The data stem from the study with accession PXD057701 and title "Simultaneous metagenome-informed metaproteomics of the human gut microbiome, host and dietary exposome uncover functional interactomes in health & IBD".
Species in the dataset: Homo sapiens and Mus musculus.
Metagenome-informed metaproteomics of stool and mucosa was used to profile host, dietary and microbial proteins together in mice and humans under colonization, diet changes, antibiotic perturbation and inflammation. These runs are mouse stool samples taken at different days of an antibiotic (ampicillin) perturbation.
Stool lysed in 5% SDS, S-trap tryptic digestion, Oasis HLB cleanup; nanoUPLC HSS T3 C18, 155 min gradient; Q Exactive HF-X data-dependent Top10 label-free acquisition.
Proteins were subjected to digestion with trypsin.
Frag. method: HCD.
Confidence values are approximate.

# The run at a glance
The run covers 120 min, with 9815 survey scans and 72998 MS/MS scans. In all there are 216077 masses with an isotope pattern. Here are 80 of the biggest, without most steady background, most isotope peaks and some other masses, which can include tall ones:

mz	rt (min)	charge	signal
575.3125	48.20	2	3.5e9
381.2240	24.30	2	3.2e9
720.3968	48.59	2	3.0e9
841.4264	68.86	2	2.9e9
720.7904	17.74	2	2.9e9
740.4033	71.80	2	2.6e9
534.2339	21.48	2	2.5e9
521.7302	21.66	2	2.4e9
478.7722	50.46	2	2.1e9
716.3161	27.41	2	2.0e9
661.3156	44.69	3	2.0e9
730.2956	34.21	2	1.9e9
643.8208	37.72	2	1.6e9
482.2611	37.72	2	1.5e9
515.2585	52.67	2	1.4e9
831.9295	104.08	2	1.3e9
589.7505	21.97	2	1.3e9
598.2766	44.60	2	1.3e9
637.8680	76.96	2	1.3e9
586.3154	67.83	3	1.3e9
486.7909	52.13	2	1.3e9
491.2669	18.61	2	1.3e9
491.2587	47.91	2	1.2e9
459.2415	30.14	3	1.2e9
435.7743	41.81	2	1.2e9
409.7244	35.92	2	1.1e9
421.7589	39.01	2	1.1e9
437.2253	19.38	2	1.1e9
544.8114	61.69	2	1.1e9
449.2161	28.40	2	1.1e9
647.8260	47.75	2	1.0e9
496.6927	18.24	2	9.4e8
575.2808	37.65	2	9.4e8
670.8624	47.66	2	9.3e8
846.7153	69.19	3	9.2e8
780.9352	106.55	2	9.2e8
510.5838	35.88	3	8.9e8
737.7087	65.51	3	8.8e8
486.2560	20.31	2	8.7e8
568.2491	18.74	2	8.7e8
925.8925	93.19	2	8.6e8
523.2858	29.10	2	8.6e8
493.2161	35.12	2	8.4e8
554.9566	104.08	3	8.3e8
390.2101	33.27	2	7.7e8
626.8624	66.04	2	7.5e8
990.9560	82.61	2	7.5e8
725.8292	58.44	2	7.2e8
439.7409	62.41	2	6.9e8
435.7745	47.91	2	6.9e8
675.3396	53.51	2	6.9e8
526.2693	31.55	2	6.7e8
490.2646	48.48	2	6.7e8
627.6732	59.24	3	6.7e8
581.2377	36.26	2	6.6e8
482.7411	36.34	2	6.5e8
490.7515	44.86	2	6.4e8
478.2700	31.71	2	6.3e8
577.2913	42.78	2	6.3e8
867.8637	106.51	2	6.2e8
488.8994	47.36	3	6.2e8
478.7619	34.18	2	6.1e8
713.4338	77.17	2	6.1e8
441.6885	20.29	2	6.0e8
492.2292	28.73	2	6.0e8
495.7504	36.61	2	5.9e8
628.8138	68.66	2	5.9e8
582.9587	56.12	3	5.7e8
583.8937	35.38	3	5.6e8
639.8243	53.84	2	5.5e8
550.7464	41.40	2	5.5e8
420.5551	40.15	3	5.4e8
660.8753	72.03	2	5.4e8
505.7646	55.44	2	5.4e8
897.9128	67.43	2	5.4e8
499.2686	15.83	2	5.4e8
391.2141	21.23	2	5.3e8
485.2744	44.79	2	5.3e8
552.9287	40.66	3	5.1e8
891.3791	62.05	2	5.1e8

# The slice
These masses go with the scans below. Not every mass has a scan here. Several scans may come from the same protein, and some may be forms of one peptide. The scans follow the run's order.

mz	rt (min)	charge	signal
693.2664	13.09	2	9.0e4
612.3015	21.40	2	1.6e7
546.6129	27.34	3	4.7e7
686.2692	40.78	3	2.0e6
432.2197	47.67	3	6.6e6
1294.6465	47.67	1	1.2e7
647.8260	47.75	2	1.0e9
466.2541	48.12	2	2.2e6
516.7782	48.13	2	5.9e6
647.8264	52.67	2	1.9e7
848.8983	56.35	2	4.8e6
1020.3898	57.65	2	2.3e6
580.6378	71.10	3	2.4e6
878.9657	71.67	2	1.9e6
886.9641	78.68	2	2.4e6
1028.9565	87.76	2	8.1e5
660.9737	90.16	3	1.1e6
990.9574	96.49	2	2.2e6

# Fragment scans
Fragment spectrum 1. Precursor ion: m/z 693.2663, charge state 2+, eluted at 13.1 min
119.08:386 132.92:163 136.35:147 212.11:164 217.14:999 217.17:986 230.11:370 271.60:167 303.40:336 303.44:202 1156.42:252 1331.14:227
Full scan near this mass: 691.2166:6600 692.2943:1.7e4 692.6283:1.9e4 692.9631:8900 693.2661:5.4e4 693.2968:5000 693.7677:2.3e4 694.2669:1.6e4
Candidate: TQC[Carbamidomethyl]C[Carbamidomethyl]TGEQC[Carbamidomethyl]NK, 0.60
From: EP1 (Lypd8l, Q6YI28, Mus musculus), if the peptide is right
Ion assignments:
1156.42	y9+
230.11	b2+
212.11	b2-H2O+

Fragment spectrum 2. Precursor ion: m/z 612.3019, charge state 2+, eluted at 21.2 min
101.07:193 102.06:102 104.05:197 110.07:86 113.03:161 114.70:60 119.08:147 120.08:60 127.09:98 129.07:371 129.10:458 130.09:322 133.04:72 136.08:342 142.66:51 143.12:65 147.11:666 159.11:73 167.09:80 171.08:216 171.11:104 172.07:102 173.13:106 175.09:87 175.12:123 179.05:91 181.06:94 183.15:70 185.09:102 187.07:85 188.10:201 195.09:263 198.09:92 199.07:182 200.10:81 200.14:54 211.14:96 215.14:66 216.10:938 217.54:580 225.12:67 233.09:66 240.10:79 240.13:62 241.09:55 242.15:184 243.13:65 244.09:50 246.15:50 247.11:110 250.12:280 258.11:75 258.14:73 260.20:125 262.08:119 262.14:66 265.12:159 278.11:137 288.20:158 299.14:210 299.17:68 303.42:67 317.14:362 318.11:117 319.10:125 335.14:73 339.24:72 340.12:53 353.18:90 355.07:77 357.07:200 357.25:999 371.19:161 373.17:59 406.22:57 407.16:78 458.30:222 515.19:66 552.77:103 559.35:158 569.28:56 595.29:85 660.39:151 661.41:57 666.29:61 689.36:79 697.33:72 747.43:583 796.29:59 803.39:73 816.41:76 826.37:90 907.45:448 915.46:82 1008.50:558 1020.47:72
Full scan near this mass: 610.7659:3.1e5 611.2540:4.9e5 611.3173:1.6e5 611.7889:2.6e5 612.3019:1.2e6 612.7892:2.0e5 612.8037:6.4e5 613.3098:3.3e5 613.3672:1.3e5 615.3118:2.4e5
Candidate: TNTC[Carbamidomethyl]STTTPLK, 0.99
From: EP1 (Lypd8l, Q6YI28, Mus musculus)
Ion assignments:
147.11	y1+
260.20	y2+
357.25	y3+
458.30	y4+
559.35	y5+
660.39	y6+
747.43	y7+
907.45	y8+
1008.50	y9+
216.10	b2+
317.14	b3+
129.10	y1-H2O+
130.09	y1-NH3+
339.24	y3-H2O+
552.77	y10-H2O++
198.09	b2-H2O+
199.07	b2-NH3+
299.14	b3-H2O+
188.10	a2+
183.15	int PL-CO
211.14	int PL
262.08	int TC[Carbamidomethyl]
133.04	immonium C(cam)

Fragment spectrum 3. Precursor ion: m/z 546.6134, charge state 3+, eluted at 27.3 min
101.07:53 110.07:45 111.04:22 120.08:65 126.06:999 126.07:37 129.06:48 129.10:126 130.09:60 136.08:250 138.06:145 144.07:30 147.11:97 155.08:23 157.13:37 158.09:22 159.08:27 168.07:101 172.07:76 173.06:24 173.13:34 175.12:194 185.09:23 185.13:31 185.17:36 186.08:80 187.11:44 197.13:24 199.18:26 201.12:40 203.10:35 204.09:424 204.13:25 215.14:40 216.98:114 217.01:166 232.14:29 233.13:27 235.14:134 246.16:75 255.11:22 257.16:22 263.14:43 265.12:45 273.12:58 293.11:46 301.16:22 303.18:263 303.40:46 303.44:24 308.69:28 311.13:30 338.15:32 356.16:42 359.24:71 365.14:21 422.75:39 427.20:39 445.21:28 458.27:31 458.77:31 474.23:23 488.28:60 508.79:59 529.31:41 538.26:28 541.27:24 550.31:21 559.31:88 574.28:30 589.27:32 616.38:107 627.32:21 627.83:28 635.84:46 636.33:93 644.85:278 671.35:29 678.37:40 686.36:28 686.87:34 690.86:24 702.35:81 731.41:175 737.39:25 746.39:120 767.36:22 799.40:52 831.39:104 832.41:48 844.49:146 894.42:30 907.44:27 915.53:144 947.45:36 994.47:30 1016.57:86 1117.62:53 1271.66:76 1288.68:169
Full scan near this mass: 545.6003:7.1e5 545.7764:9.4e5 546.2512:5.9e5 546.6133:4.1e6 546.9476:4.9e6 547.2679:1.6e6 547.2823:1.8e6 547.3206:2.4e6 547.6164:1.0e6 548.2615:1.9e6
Candidate: unassigned

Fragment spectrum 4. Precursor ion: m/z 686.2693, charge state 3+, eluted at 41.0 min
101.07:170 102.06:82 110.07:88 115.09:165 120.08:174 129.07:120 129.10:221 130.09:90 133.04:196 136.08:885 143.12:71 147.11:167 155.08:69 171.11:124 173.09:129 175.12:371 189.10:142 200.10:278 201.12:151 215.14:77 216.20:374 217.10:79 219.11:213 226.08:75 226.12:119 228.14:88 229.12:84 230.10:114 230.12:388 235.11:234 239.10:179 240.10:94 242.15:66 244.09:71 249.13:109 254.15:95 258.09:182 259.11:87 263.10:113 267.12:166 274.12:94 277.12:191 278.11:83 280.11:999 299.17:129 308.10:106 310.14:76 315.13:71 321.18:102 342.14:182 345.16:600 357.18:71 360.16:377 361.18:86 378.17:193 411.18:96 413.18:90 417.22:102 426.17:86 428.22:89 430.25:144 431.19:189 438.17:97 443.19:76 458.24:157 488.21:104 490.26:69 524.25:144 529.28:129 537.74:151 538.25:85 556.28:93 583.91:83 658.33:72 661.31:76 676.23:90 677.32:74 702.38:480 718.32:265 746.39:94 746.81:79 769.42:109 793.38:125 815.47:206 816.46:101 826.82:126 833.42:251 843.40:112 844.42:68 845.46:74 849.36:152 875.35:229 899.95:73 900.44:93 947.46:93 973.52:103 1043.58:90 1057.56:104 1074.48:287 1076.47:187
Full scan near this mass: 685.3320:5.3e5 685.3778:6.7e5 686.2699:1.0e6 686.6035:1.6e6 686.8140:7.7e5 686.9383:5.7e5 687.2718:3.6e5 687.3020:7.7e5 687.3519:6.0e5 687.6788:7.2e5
Candidate: C[Carbamidomethyl]FPC[Carbamidomethyl]GSGGC[Carbamidomethyl]PQMGHYADR, 0.99
From: Pancreatic triacylglycerol lipase (Pnlip, Q6P8U6, Mus musculus)
Ion assignments:
175.12	y1+
361.18	y3+
524.25	y4+
661.31	y5+
718.32	y6+
849.36	y7+
1074.48	y9+
537.74	y9++
746.81	y14++
826.82	y15++
875.35	y16++
583.91	y16+++
308.10	b2+
133.04	a1+
280.11	a2+
101.07	immonium Q
110.07	immonium H
120.08	immonium F
136.08	immonium Y

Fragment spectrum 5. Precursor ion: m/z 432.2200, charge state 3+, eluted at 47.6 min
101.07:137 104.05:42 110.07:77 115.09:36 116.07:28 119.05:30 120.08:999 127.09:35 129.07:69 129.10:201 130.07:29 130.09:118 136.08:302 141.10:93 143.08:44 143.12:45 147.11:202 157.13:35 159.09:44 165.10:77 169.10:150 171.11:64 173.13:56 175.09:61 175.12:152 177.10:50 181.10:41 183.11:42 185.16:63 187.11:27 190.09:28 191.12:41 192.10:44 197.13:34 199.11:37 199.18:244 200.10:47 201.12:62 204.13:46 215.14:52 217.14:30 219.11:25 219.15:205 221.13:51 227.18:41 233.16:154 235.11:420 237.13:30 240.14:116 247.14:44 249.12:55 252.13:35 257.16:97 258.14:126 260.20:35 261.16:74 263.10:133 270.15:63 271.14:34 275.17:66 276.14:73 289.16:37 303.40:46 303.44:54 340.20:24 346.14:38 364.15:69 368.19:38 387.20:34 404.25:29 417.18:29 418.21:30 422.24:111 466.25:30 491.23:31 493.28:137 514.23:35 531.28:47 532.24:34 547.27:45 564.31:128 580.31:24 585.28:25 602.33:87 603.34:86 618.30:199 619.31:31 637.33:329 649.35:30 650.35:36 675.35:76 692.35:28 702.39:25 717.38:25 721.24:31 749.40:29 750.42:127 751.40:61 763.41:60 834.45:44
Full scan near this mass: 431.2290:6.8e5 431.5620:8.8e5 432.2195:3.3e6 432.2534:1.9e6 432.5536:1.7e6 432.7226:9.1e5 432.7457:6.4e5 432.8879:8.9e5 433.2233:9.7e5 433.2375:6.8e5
Candidate: DFTPAAQAAFQK, 0.99
From: Beta-globin (Hbb-bs, A8DUK4, Mus musculus) (or a close relative)
Ion assignments:
147.11	y1+
275.17	y2+
422.24	y3+
493.28	y4+
247.14	y4++
564.31	y5+
763.41	y7+
834.45	y8+
466.25	y9++
263.10	b2+
364.15	b3+
532.24	b5+
129.10	y1-H2O+
130.09	y1-NH3+
257.16	y2-H2O+
258.14	y2-NH3+
675.35	y6-NH3+
346.14	b3-H2O+
514.23	b5-H2O+
235.11	a2+
240.14	int PAA
252.13	int TPA-H2O
270.15	int TPA
271.14	int AAQ
368.19	int PAAQ
418.21	int QAAF
101.07	immonium Q
120.08	immonium F

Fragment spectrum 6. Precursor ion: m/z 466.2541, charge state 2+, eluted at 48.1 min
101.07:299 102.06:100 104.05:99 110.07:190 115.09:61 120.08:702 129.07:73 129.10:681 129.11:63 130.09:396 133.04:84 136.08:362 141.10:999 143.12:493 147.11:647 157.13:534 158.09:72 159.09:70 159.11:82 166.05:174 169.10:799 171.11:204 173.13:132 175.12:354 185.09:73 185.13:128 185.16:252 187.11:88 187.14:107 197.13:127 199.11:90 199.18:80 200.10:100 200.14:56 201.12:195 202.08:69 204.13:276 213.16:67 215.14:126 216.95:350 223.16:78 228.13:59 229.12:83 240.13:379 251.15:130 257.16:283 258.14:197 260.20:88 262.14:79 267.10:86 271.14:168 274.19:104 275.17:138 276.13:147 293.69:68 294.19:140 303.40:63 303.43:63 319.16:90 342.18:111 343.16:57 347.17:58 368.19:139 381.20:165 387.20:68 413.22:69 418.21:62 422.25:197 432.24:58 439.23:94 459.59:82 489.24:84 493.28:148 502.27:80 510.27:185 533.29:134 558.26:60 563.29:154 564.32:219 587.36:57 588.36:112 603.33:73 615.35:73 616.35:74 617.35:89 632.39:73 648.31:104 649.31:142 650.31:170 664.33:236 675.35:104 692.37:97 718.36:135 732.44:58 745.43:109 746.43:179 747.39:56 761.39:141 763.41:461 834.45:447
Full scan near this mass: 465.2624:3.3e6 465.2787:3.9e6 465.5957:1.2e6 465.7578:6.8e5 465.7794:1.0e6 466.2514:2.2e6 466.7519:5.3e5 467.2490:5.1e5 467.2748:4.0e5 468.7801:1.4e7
Relative to scan 5, this peptide measures about 363.14 Da lighter. Shared peaks include scan 5's y1+, y2+, y5+, y7+ and y8+. Shifted by that mass: scan 5's b5+ to 169.10 (b2+ here).
Candidate: PAAQAAFQK, 0.99
From: Beta-globin (Hbb-bs, A8DUK4, Mus musculus) (or a close relative)
Ion assignments:
147.11	y1+
275.17	y2+
564.32	y5+
692.37	y6+
763.41	y7+
834.45	y8+
169.10	b2+
240.13	b3+
368.19	b4+
439.23	b5+
510.27	b6+
129.10	y1-H2O+
130.09	y1-NH3+
257.16	y2-H2O+
258.14	y2-NH3+
675.35	y6-NH3+
141.10	a2+
271.14	int AAQ
342.18	int AAQA
347.17	int AFQ
418.21	int QAAF
101.07	immonium Q
120.08	immonium F

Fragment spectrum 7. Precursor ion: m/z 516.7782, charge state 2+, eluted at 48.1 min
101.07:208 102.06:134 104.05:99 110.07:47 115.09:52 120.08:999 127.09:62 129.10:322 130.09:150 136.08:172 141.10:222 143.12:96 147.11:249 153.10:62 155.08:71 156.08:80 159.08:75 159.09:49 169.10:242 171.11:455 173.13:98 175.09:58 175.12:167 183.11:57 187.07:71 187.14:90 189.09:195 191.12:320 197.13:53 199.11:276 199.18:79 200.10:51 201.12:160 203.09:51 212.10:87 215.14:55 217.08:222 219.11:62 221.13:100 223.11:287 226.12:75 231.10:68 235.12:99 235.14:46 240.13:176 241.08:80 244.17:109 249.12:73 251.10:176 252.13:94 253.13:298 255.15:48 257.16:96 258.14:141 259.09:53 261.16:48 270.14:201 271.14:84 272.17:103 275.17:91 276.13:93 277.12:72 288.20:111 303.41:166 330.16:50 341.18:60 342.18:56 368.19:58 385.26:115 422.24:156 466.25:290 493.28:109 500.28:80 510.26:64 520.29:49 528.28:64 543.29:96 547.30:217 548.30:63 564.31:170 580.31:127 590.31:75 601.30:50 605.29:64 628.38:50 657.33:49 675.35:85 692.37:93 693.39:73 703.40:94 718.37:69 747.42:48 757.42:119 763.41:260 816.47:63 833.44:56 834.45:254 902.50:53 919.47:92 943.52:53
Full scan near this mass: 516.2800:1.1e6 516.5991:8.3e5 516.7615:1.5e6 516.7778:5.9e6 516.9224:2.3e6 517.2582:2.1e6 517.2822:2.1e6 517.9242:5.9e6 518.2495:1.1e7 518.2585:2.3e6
Relative to scan 6, this peptide measures about 101.05 Da heavier. Recurring here: that scan's y1+, y2+, y5+, y6+, y7+ and y8+. Shifted by that mass: that scan's b2+ to 270.14 (b3+ here), b3+ to 341.18 (b4+ here).
Candidate: TPAAQAAFQK, 0.99
From: Beta-globin (Hbb-bs, A8DUK4, Mus musculus) (or a close relative)
Ion assignments:
147.11	y1+
275.17	y2+
422.24	y3+
493.28	y4+
564.31	y5+
692.37	y6+
763.41	y7+
834.45	y8+
466.25	y9++
199.11	b2+
270.14	b3+
341.18	b4+
129.10	y1-H2O+
130.09	y1-NH3+
257.16	y2-H2O+
258.14	y2-NH3+
675.35	y6-NH3+
252.13	b3-H2O+
171.11	a2+
240.13	int PAA
271.14	int AAQ
342.18	int AAQA
368.19	int PAAQ
101.07	immonium Q
120.08	immonium F

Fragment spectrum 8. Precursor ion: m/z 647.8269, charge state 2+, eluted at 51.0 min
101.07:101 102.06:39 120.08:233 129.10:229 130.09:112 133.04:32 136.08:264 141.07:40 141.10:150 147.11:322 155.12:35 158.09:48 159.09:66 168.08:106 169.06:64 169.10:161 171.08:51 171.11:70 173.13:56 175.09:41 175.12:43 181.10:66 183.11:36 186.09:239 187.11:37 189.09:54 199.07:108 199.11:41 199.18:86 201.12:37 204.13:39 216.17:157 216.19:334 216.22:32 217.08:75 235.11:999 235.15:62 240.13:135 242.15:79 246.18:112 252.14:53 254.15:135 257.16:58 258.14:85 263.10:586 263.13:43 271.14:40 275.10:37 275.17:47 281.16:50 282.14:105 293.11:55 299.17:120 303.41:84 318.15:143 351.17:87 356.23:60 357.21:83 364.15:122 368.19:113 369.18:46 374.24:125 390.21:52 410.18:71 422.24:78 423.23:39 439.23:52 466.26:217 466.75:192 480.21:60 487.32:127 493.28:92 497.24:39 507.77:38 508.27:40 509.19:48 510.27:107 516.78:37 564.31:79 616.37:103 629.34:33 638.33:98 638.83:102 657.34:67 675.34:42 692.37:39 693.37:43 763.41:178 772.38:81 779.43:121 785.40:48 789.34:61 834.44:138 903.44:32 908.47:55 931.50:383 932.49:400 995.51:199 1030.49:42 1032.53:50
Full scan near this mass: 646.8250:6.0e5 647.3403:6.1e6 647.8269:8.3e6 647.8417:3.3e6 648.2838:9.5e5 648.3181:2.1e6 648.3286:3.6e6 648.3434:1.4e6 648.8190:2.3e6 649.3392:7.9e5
Same neutral mass as scan 5, at another charge, but 3 min later. Recurring here: that scan's y1+, y2+, y3+, y4+, y5+, y7+, y8+ and y9++.
Candidate: DFTPAAQAAFQK, 0.99
From: Beta-globin (Hbb-bs, A8DUK4, Mus musculus) (or a close relative)
Ion assignments:
147.11	y1+
275.17	y2+
422.24	y3+
493.28	y4+
564.31	y5+
692.37	y6+
763.41	y7+
834.44	y8+
931.50	y9+
466.26	y9++
1032.53	y10+
516.78	y10++
263.10	b2+
364.15	b3+
129.10	y1-H2O+
130.09	y1-NH3+
257.16	y2-H2O+
258.14	y2-NH3+
675.34	y6-NH3+
507.77	y10-H2O++
508.27	y10-NH3++
235.11	a2+
638.83	p-H2O++
240.13	int PAA
271.14	int AAQ
368.19	int PAAQ
439.23	int PAAQA
510.27	int PAAQAA
101.07	immonium Q
120.08	immonium F

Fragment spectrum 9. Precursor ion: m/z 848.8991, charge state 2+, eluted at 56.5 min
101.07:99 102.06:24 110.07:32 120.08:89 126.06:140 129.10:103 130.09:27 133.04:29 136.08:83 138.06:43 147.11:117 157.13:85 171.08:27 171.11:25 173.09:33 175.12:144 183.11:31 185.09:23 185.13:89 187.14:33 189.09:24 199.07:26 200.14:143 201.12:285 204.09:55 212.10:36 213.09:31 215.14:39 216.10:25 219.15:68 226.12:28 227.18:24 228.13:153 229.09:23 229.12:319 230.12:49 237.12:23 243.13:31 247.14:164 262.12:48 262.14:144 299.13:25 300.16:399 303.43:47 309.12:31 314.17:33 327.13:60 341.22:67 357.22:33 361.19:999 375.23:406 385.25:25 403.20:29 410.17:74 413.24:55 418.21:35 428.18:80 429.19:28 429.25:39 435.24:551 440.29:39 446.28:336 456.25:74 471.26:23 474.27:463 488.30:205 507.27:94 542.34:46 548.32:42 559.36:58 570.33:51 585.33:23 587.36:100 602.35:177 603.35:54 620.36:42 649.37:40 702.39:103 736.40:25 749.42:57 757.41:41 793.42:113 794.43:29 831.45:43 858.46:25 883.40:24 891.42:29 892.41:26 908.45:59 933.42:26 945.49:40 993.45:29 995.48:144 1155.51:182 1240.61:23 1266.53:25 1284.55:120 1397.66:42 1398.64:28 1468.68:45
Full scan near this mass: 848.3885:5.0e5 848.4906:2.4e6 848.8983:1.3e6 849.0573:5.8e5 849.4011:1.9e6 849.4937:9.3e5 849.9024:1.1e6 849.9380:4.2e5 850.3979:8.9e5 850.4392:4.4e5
Candidate: DIALEC[Carbamidomethyl]SDGSTIPYR, 0.99
From: Mucin-19 (Muc19, Q6PZE0, Mus musculus)
Ion assignments:
175.12	y1+
435.24	y3+
548.32	y4+
649.37	y5+
736.40	y6+
793.42	y7+
908.45	y8+
995.48	y9+
1155.51	y10+
1284.55	y11+
1397.66	y12+
1468.68	y13+
229.12	b2+
300.16	b3+
413.24	b4+
418.21	y3-NH3+
891.42	y8-NH3+
1266.53	y11-H2O+
201.12	a2+
314.17	int ALE
102.06	immonium E
133.04	immonium C(cam)
136.08	immonium Y

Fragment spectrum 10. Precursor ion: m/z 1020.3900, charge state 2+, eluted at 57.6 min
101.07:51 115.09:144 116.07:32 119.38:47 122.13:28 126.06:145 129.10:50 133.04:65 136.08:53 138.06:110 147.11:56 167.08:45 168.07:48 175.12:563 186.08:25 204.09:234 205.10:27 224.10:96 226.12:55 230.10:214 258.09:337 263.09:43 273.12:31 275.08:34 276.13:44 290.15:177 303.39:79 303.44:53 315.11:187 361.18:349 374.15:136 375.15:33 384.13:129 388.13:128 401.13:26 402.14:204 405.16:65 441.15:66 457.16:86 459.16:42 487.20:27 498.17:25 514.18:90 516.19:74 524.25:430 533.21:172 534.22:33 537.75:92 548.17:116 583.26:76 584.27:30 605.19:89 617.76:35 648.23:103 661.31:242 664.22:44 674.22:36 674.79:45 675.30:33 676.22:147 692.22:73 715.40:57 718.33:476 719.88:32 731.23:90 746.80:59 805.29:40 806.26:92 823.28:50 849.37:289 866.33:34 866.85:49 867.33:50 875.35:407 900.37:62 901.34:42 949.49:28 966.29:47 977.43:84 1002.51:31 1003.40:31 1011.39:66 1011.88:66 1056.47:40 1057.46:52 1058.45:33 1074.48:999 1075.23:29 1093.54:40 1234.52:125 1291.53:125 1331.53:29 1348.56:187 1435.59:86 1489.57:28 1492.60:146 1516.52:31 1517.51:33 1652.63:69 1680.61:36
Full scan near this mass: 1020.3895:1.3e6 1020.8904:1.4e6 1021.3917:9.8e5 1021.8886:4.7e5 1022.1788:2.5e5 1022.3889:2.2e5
Against scan 4, this peptide measures about 17.02 Da lighter. Shared peaks include that scan's y4+, y5+, y6+, y7+, y9+, y9++, y14++ and y16++.
Candidate: C[Pyro-carbamidomethyl]FPC[Carbamidomethyl]GSGGC[Carbamidomethyl]PQMGHYADR, 0.75
From: Pancreatic triacylglycerol lipase (Pnlip, Q6P8U6, Mus musculus), if the peptide is right
Ion assignments:
175.12	y1+
290.15	y2+
361.18	y3+
524.25	y4+
661.31	y5+
718.33	y6+
849.37	y7+
977.43	y8+
1074.48	y9+
537.75	y9++
1234.52	y10+
617.76	y10++
1291.53	y11+
1348.56	y12+
674.79	y12++
1435.59	y13+
1492.60	y14+
746.80	y14++
1652.63	y15+
875.35	y16++
388.13	b3+
548.17	b4+
605.19	b5+
692.22	b6+
806.26	b8+
966.29	b9+
1516.52	b14+
273.12	y2-NH3+
1056.47	y9-H2O+
1057.46	y9-NH3+
1331.53	y12-NH3+
866.33	y16-H2O++
731.23	b7-H2O+
263.09	a2+
664.22	a6+
1011.88	p-NH3++
226.12	int PQ
230.10	int PC[Carbamidomethyl]-CO
258.09	int PC[Carbamidomethyl]
315.11	int PC[Carbamidomethyl]G
402.14	int PC[Carbamidomethyl]GS
405.16	int FPC[Carbamidomethyl]
459.16	int PC[Carbamidomethyl]GSG
516.19	int PC[Carbamidomethyl]GSGG
101.07	immonium Q
133.04	immonium C(cam)
136.08	immonium Y

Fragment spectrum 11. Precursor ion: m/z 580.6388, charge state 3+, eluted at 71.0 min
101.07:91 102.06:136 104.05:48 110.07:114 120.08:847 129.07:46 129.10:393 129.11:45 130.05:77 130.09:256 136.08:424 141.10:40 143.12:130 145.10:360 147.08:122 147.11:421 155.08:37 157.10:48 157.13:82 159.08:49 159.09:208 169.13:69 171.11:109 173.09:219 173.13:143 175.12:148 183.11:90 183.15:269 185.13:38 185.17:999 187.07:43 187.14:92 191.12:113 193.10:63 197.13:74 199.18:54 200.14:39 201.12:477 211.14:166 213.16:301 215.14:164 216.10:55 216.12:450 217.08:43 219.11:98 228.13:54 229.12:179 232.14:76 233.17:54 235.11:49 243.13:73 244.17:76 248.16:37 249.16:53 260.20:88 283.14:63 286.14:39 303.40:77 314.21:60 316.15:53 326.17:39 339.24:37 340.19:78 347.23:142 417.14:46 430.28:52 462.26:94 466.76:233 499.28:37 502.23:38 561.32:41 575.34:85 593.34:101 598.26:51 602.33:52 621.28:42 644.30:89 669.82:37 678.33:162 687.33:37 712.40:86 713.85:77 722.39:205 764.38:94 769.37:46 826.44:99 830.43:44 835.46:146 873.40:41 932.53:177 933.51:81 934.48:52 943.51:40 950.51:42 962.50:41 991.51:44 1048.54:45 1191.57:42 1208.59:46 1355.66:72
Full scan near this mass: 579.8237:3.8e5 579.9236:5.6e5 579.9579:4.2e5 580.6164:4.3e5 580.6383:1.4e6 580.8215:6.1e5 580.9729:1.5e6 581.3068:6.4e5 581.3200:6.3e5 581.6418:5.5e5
Candidate: VITAFN[Ammonia-loss]DGLNHLDSLK, 0.65
From: Beta-globin (Hbb-bs, A8DUK4, Mus musculus), if the peptide is right
Ion assignments:
147.11	y1+
260.20	y2+
347.23	y3+
462.26	y4+
575.34	y5+
712.40	y6+
826.44	y7+
1208.59	y11+
1355.66	y12+
678.33	y12++
713.85	y13++
764.38	y14++
213.16	b2+
314.21	b3+
129.10	y1-H2O+
130.09	y1-NH3+
1191.57	y11-NH3+
669.82	y12-NH3++
185.17	a2+
286.14	int DGL
316.15	int LDS
417.14	int FN[Ammonia-loss]DG
110.07	immonium H
120.08	immonium F

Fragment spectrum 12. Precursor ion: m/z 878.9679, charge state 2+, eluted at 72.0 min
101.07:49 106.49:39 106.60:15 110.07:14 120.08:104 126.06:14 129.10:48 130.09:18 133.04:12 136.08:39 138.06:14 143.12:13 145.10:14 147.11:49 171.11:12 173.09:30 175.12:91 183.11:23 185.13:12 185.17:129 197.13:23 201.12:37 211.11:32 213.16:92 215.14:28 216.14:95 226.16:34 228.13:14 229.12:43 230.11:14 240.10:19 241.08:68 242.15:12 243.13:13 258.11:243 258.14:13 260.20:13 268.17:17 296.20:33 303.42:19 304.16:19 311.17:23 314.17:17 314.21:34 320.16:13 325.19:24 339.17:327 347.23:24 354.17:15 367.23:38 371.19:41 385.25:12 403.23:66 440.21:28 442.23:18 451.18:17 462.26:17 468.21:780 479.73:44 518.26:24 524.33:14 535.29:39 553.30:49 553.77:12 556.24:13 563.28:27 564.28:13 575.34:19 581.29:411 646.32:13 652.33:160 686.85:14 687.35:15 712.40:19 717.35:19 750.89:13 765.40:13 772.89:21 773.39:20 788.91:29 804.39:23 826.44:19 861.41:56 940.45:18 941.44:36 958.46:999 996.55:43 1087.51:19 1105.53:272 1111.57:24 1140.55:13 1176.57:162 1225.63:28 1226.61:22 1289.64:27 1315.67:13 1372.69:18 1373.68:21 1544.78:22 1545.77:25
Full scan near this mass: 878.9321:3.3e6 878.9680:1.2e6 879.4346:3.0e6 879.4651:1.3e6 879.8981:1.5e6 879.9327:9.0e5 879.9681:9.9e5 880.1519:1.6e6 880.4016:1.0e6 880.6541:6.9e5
Candidate: VITAFNDGLNHLDSLK, 0.90
From: Beta-globin (Hbb-bs, A8DUK4, Mus musculus)
Ion assignments:
147.11	y1+
260.20	y2+
347.23	y3+
462.26	y4+
575.34	y5+
712.40	y6+
826.44	y7+
996.55	y9+
1111.57	y10+
1225.63	y11+
1372.69	y12+
686.85	y12++
1544.78	y14+
772.89	y14++
213.16	b2+
314.21	b3+
385.25	b4+
129.10	y1-H2O+
130.09	y1-NH3+
296.20	b3-H2O+
367.23	b4-H2O+
185.17	a2+
110.07	immonium H
120.08	immonium F
687.35	y12++ M+1

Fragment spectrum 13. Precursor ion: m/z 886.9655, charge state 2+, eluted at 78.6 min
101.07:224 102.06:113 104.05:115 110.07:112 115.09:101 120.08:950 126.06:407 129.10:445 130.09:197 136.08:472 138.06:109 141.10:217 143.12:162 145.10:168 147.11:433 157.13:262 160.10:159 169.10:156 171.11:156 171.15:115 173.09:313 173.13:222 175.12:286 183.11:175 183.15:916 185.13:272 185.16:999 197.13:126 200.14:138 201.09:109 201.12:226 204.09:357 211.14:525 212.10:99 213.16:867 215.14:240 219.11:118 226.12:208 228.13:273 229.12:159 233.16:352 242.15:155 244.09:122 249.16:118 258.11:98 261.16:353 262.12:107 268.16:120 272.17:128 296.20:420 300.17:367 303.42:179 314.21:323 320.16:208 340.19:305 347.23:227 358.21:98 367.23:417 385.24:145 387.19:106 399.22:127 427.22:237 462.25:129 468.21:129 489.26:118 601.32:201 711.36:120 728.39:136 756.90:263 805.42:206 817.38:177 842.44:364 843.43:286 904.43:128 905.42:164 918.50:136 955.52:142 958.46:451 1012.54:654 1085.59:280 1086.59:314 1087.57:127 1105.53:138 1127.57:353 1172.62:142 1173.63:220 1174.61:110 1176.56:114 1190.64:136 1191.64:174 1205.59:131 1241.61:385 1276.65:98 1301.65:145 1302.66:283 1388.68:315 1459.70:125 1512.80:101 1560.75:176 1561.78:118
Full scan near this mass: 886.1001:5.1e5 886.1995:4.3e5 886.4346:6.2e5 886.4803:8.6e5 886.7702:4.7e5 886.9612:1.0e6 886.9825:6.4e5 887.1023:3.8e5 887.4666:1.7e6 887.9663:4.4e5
Relative to scan 12, this peptide measures about 16.00 Da heavier. Shared peaks include scan 12's b2+, b3+, b4+, y1+, y3+ and y4+. Moved by the same mass: scan 12's y6+ to 728.39, y7+ to 842.44, y9+ to 1012.54, y10+ to 1127.57, y11+ to 1241.61.
Candidate: VITAFNDGLNH[Oxidation]LDSLK, 0.75
From: Beta-globin (Hbb-bs, A8DUK4, Mus musculus), if the peptide is right
Ion assignments:
147.11	y1+
347.23	y3+
462.25	y4+
728.39	y6+
842.44	y7+
955.52	y8+
1012.54	y9+
1127.57	y10+
1241.61	y11+
1388.68	y12+
1459.70	y13+
1560.75	y14+
213.16	b2+
314.21	b3+
385.24	b4+
129.10	y1-H2O+
130.09	y1-NH3+
711.36	y6-NH3+
296.20	b3-H2O+
367.23	b4-H2O+
185.16	a2+
320.16	int TAF
110.07	immonium H
120.08	immonium F

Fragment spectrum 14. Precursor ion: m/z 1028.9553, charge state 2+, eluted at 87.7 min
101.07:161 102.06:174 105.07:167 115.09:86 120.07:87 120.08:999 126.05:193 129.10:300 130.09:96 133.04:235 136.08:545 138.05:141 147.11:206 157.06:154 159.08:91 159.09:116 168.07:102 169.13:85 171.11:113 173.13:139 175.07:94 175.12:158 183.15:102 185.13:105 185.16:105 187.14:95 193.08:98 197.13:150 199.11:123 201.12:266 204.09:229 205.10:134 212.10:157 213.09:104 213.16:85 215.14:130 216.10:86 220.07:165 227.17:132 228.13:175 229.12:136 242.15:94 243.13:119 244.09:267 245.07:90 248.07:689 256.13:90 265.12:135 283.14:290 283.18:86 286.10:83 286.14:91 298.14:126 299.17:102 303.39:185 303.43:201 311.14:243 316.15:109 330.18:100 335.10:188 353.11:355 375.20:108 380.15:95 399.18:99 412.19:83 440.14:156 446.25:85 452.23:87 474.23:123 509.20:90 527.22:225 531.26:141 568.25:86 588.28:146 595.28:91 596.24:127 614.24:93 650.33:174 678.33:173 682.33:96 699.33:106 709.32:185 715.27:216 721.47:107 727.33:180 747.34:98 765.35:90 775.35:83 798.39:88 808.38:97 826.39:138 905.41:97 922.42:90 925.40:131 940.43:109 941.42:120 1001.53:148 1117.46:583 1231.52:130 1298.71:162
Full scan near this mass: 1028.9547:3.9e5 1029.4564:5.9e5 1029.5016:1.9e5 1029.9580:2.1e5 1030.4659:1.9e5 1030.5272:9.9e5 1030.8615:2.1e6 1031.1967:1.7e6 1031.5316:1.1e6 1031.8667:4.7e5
Candidate: FYTDSIVNPTGFAGFSC[Carbamidomethyl]SS, 0.99
From: Pancreatic triacylglycerol lipase (Pnlip, Q6P8U6, Mus musculus)
Ion assignments:
193.08	y2+
353.11	y3+
440.14	y4+
715.27	y7+
1117.46	y11+
1231.52	y12+
311.14	b2+
412.19	b3+
527.22	b4+
614.24	b5+
727.33	b6+
826.39	b7+
940.43	b8+
175.07	y2-H2O+
335.10	y3-H2O+
509.20	b4-H2O+
596.24	b5-H2O+
709.32	b6-H2O+
808.38	b7-H2O+
922.42	b8-H2O+
283.14	a2+
699.33	a6+
256.13	int PTG
298.14	int DSI-H2O
316.15	int DSI
380.15	int YTD
474.23	int PTGFA
531.26	int PTGFAG
120.08	immonium F
133.04	immonium C(cam)
136.08	immonium Y
941.42	b8+ M+1

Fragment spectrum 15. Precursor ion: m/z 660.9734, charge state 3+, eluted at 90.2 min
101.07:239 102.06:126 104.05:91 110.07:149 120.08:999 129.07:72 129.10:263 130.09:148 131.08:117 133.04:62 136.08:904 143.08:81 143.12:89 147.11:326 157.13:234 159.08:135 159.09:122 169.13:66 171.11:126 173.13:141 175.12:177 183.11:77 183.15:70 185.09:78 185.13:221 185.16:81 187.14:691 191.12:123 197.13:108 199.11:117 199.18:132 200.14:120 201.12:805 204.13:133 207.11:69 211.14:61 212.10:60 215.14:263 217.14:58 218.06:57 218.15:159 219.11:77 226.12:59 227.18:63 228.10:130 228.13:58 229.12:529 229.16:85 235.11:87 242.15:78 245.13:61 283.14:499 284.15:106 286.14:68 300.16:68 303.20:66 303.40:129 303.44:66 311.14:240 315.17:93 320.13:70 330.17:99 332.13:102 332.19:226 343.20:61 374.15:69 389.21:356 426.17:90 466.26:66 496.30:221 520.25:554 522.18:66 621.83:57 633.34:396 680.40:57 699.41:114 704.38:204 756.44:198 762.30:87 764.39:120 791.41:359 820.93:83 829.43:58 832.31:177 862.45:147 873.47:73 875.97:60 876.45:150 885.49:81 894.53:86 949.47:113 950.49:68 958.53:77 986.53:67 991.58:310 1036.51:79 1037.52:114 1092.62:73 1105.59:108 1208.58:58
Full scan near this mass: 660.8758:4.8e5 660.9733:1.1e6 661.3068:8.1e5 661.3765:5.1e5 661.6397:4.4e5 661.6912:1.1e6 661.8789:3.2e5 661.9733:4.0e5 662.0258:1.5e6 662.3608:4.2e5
Candidate: YFDSFGDLSSASAIMGNAK, 0.99
From: Beta-globin (Hbb-bs, A8DUK4, Mus musculus)
Ion assignments:
147.11	y1+
218.15	y2+
332.19	y3+
389.21	y4+
520.25	y5+
633.34	y6+
704.38	y7+
791.41	y8+
862.45	y9+
949.47	y10+
1036.51	y11+
311.14	b2+
426.17	b3+
832.31	b7+
129.10	y1-H2O+
130.09	y1-NH3+
200.14	y2-H2O+
201.12	y2-NH3+
315.17	y3-NH3+
283.14	a2+
131.08	int SA-CO
157.13	int AI-CO
159.08	int SA
185.13	int AI
207.11	int SF-CO
217.14	int IM-CO
235.11	int SF
245.13	int IM
286.14	int GDL
320.13	int FGD
343.20	int ASAI
374.15	int MGNA
104.05	immonium M
120.08	immonium F
136.08	immonium Y
Likely also present: DITPTLTLYVGK, 2+, precursor 660.88. Ions: y2+ 204.13, b2+ 229.12, y3+ 303.20, b3+ 330.17, y6+ 680.40, y8+ 894.53, y9+ 991.58

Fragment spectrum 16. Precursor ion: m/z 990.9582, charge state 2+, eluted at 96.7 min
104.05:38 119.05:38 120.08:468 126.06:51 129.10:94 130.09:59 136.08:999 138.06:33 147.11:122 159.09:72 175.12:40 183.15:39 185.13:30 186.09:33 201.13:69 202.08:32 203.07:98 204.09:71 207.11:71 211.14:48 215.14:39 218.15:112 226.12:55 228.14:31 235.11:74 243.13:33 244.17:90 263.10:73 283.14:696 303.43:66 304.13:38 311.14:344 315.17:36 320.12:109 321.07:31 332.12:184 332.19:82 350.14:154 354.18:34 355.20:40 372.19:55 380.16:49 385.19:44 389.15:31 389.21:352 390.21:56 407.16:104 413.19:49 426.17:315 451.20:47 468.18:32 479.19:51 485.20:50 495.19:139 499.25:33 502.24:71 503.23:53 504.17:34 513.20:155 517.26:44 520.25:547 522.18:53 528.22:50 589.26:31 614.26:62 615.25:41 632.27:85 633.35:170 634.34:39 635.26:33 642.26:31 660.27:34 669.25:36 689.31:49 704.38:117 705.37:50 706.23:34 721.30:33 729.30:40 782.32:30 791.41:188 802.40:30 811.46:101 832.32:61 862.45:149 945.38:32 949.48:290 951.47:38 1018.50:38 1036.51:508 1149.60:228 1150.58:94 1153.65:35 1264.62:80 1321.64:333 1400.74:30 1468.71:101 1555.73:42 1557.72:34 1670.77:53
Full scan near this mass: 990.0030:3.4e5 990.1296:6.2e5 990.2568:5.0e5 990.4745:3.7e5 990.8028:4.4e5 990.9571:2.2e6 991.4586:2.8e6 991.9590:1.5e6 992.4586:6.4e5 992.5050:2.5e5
Same neutral mass as scan 15, at another charge, but 7 min later. Recurring here: scan 15's y4+, y5+, y6+, y7+, y8+, y9+, y10+ and y11+.
Candidate: YFDSFGDLSSASAIMGNAK, 0.99
From: Beta-globin (Hbb-bs, A8DUK4, Mus musculus)
Ion assignments:
147.11	y1+
218.15	y2+
332.19	y3+
389.21	y4+
520.25	y5+
633.35	y6+
704.38	y7+
791.41	y8+
862.45	y9+
949.48	y10+
1036.51	y11+
1149.60	y12+
1264.62	y13+
1321.64	y14+
1468.71	y15+
1555.73	y16+
1670.77	y17+
311.14	b2+
426.17	b3+
513.20	b4+
660.27	b5+
832.32	b7+
129.10	y1-H2O+
130.09	y1-NH3+
201.13	y2-NH3+
315.17	y3-NH3+
372.19	y4-NH3+
503.23	y5-NH3+
1018.50	y11-H2O+
495.19	b4-H2O+
642.26	b5-H2O+
283.14	a2+
485.20	a4+
632.27	a5+
185.13	int AI
186.09	int NA
203.07	int DS
207.11	int SF-CO
235.11	int SF
263.10	int FD
320.12	int FGD
332.12	int FDS-H2O
350.14	int FDS
407.16	int DSFG
104.05	immonium M
120.08	immonium F
136.08	immonium Y

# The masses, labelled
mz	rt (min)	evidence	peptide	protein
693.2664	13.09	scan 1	TQC[Carbamidomethyl]C[Carbamidomethyl]TGEQC[Carbamidomethyl]NK (uncertain)	Lypd8l, if the peptide is right
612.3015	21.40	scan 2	TNTC[Carbamidomethyl]STTTPLK	Lypd8l
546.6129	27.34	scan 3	unassigned	-
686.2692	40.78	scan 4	C[Carbamidomethyl]FPC[Carbamidomethyl]GSGGC[Carbamidomethyl]PQMGHYADR	Pnlip
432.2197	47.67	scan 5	DFTPAAQAAFQK	Hbb-bs (or a close relative)
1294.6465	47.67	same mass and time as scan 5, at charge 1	DFTPAAQAAFQK	Hbb-bs (or a close relative)
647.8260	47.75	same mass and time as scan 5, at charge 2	DFTPAAQAAFQK	Hbb-bs (or a close relative)
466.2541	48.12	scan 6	PAAQAAFQK	Hbb-bs (or a close relative)
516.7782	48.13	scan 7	TPAAQAAFQK	Hbb-bs (or a close relative)
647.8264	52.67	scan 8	DFTPAAQAAFQK	Hbb-bs (or a close relative)
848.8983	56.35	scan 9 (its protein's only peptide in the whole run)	DIALEC[Carbamidomethyl]SDGSTIPYR	Muc19 (rests on one peptide)
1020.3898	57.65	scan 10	C[Pyro-carbamidomethyl]FPC[Carbamidomethyl]GSGGC[Carbamidomethyl]PQMGHYADR (uncertain)	Pnlip, if the peptide is right
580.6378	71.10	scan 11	VITAFN[Ammonia-loss]DGLNHLDSLK (uncertain)	Hbb-bs, if the peptide is right
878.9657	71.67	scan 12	VITAFNDGLNHLDSLK	Hbb-bs
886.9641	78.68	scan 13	VITAFNDGLNH[Oxidation]LDSLK (uncertain)	Hbb-bs, if the peptide is right
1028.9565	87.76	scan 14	FYTDSIVNPTGFAGFSC[Carbamidomethyl]SS	Pnlip
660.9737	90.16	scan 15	YFDSFGDLSSASAIMGNAK	Hbb-bs
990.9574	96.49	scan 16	YFDSFGDLSSASAIMGNAK	Hbb-bs

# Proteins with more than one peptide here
- Scans 4 and 14: 2 peptides of Pancreatic triacylglycerol lipase (Pnlip, Q6P8U6, Mus musculus). These scans cover residues 286-304 and 313-330 of its 465 residues. Scan 10 may belong here too.
- Scans 5, 6, 7, 8, 12, 15 and 16: 5 peptides of Beta-globin (Hbb-bs, A8DUK4, Mus musculus). These scans cover residues 42-60, 68-83 and 122-133 of its 147 residues. 3 of the peptides could also come from a close relative. Scans 11 and 13 may belong here too.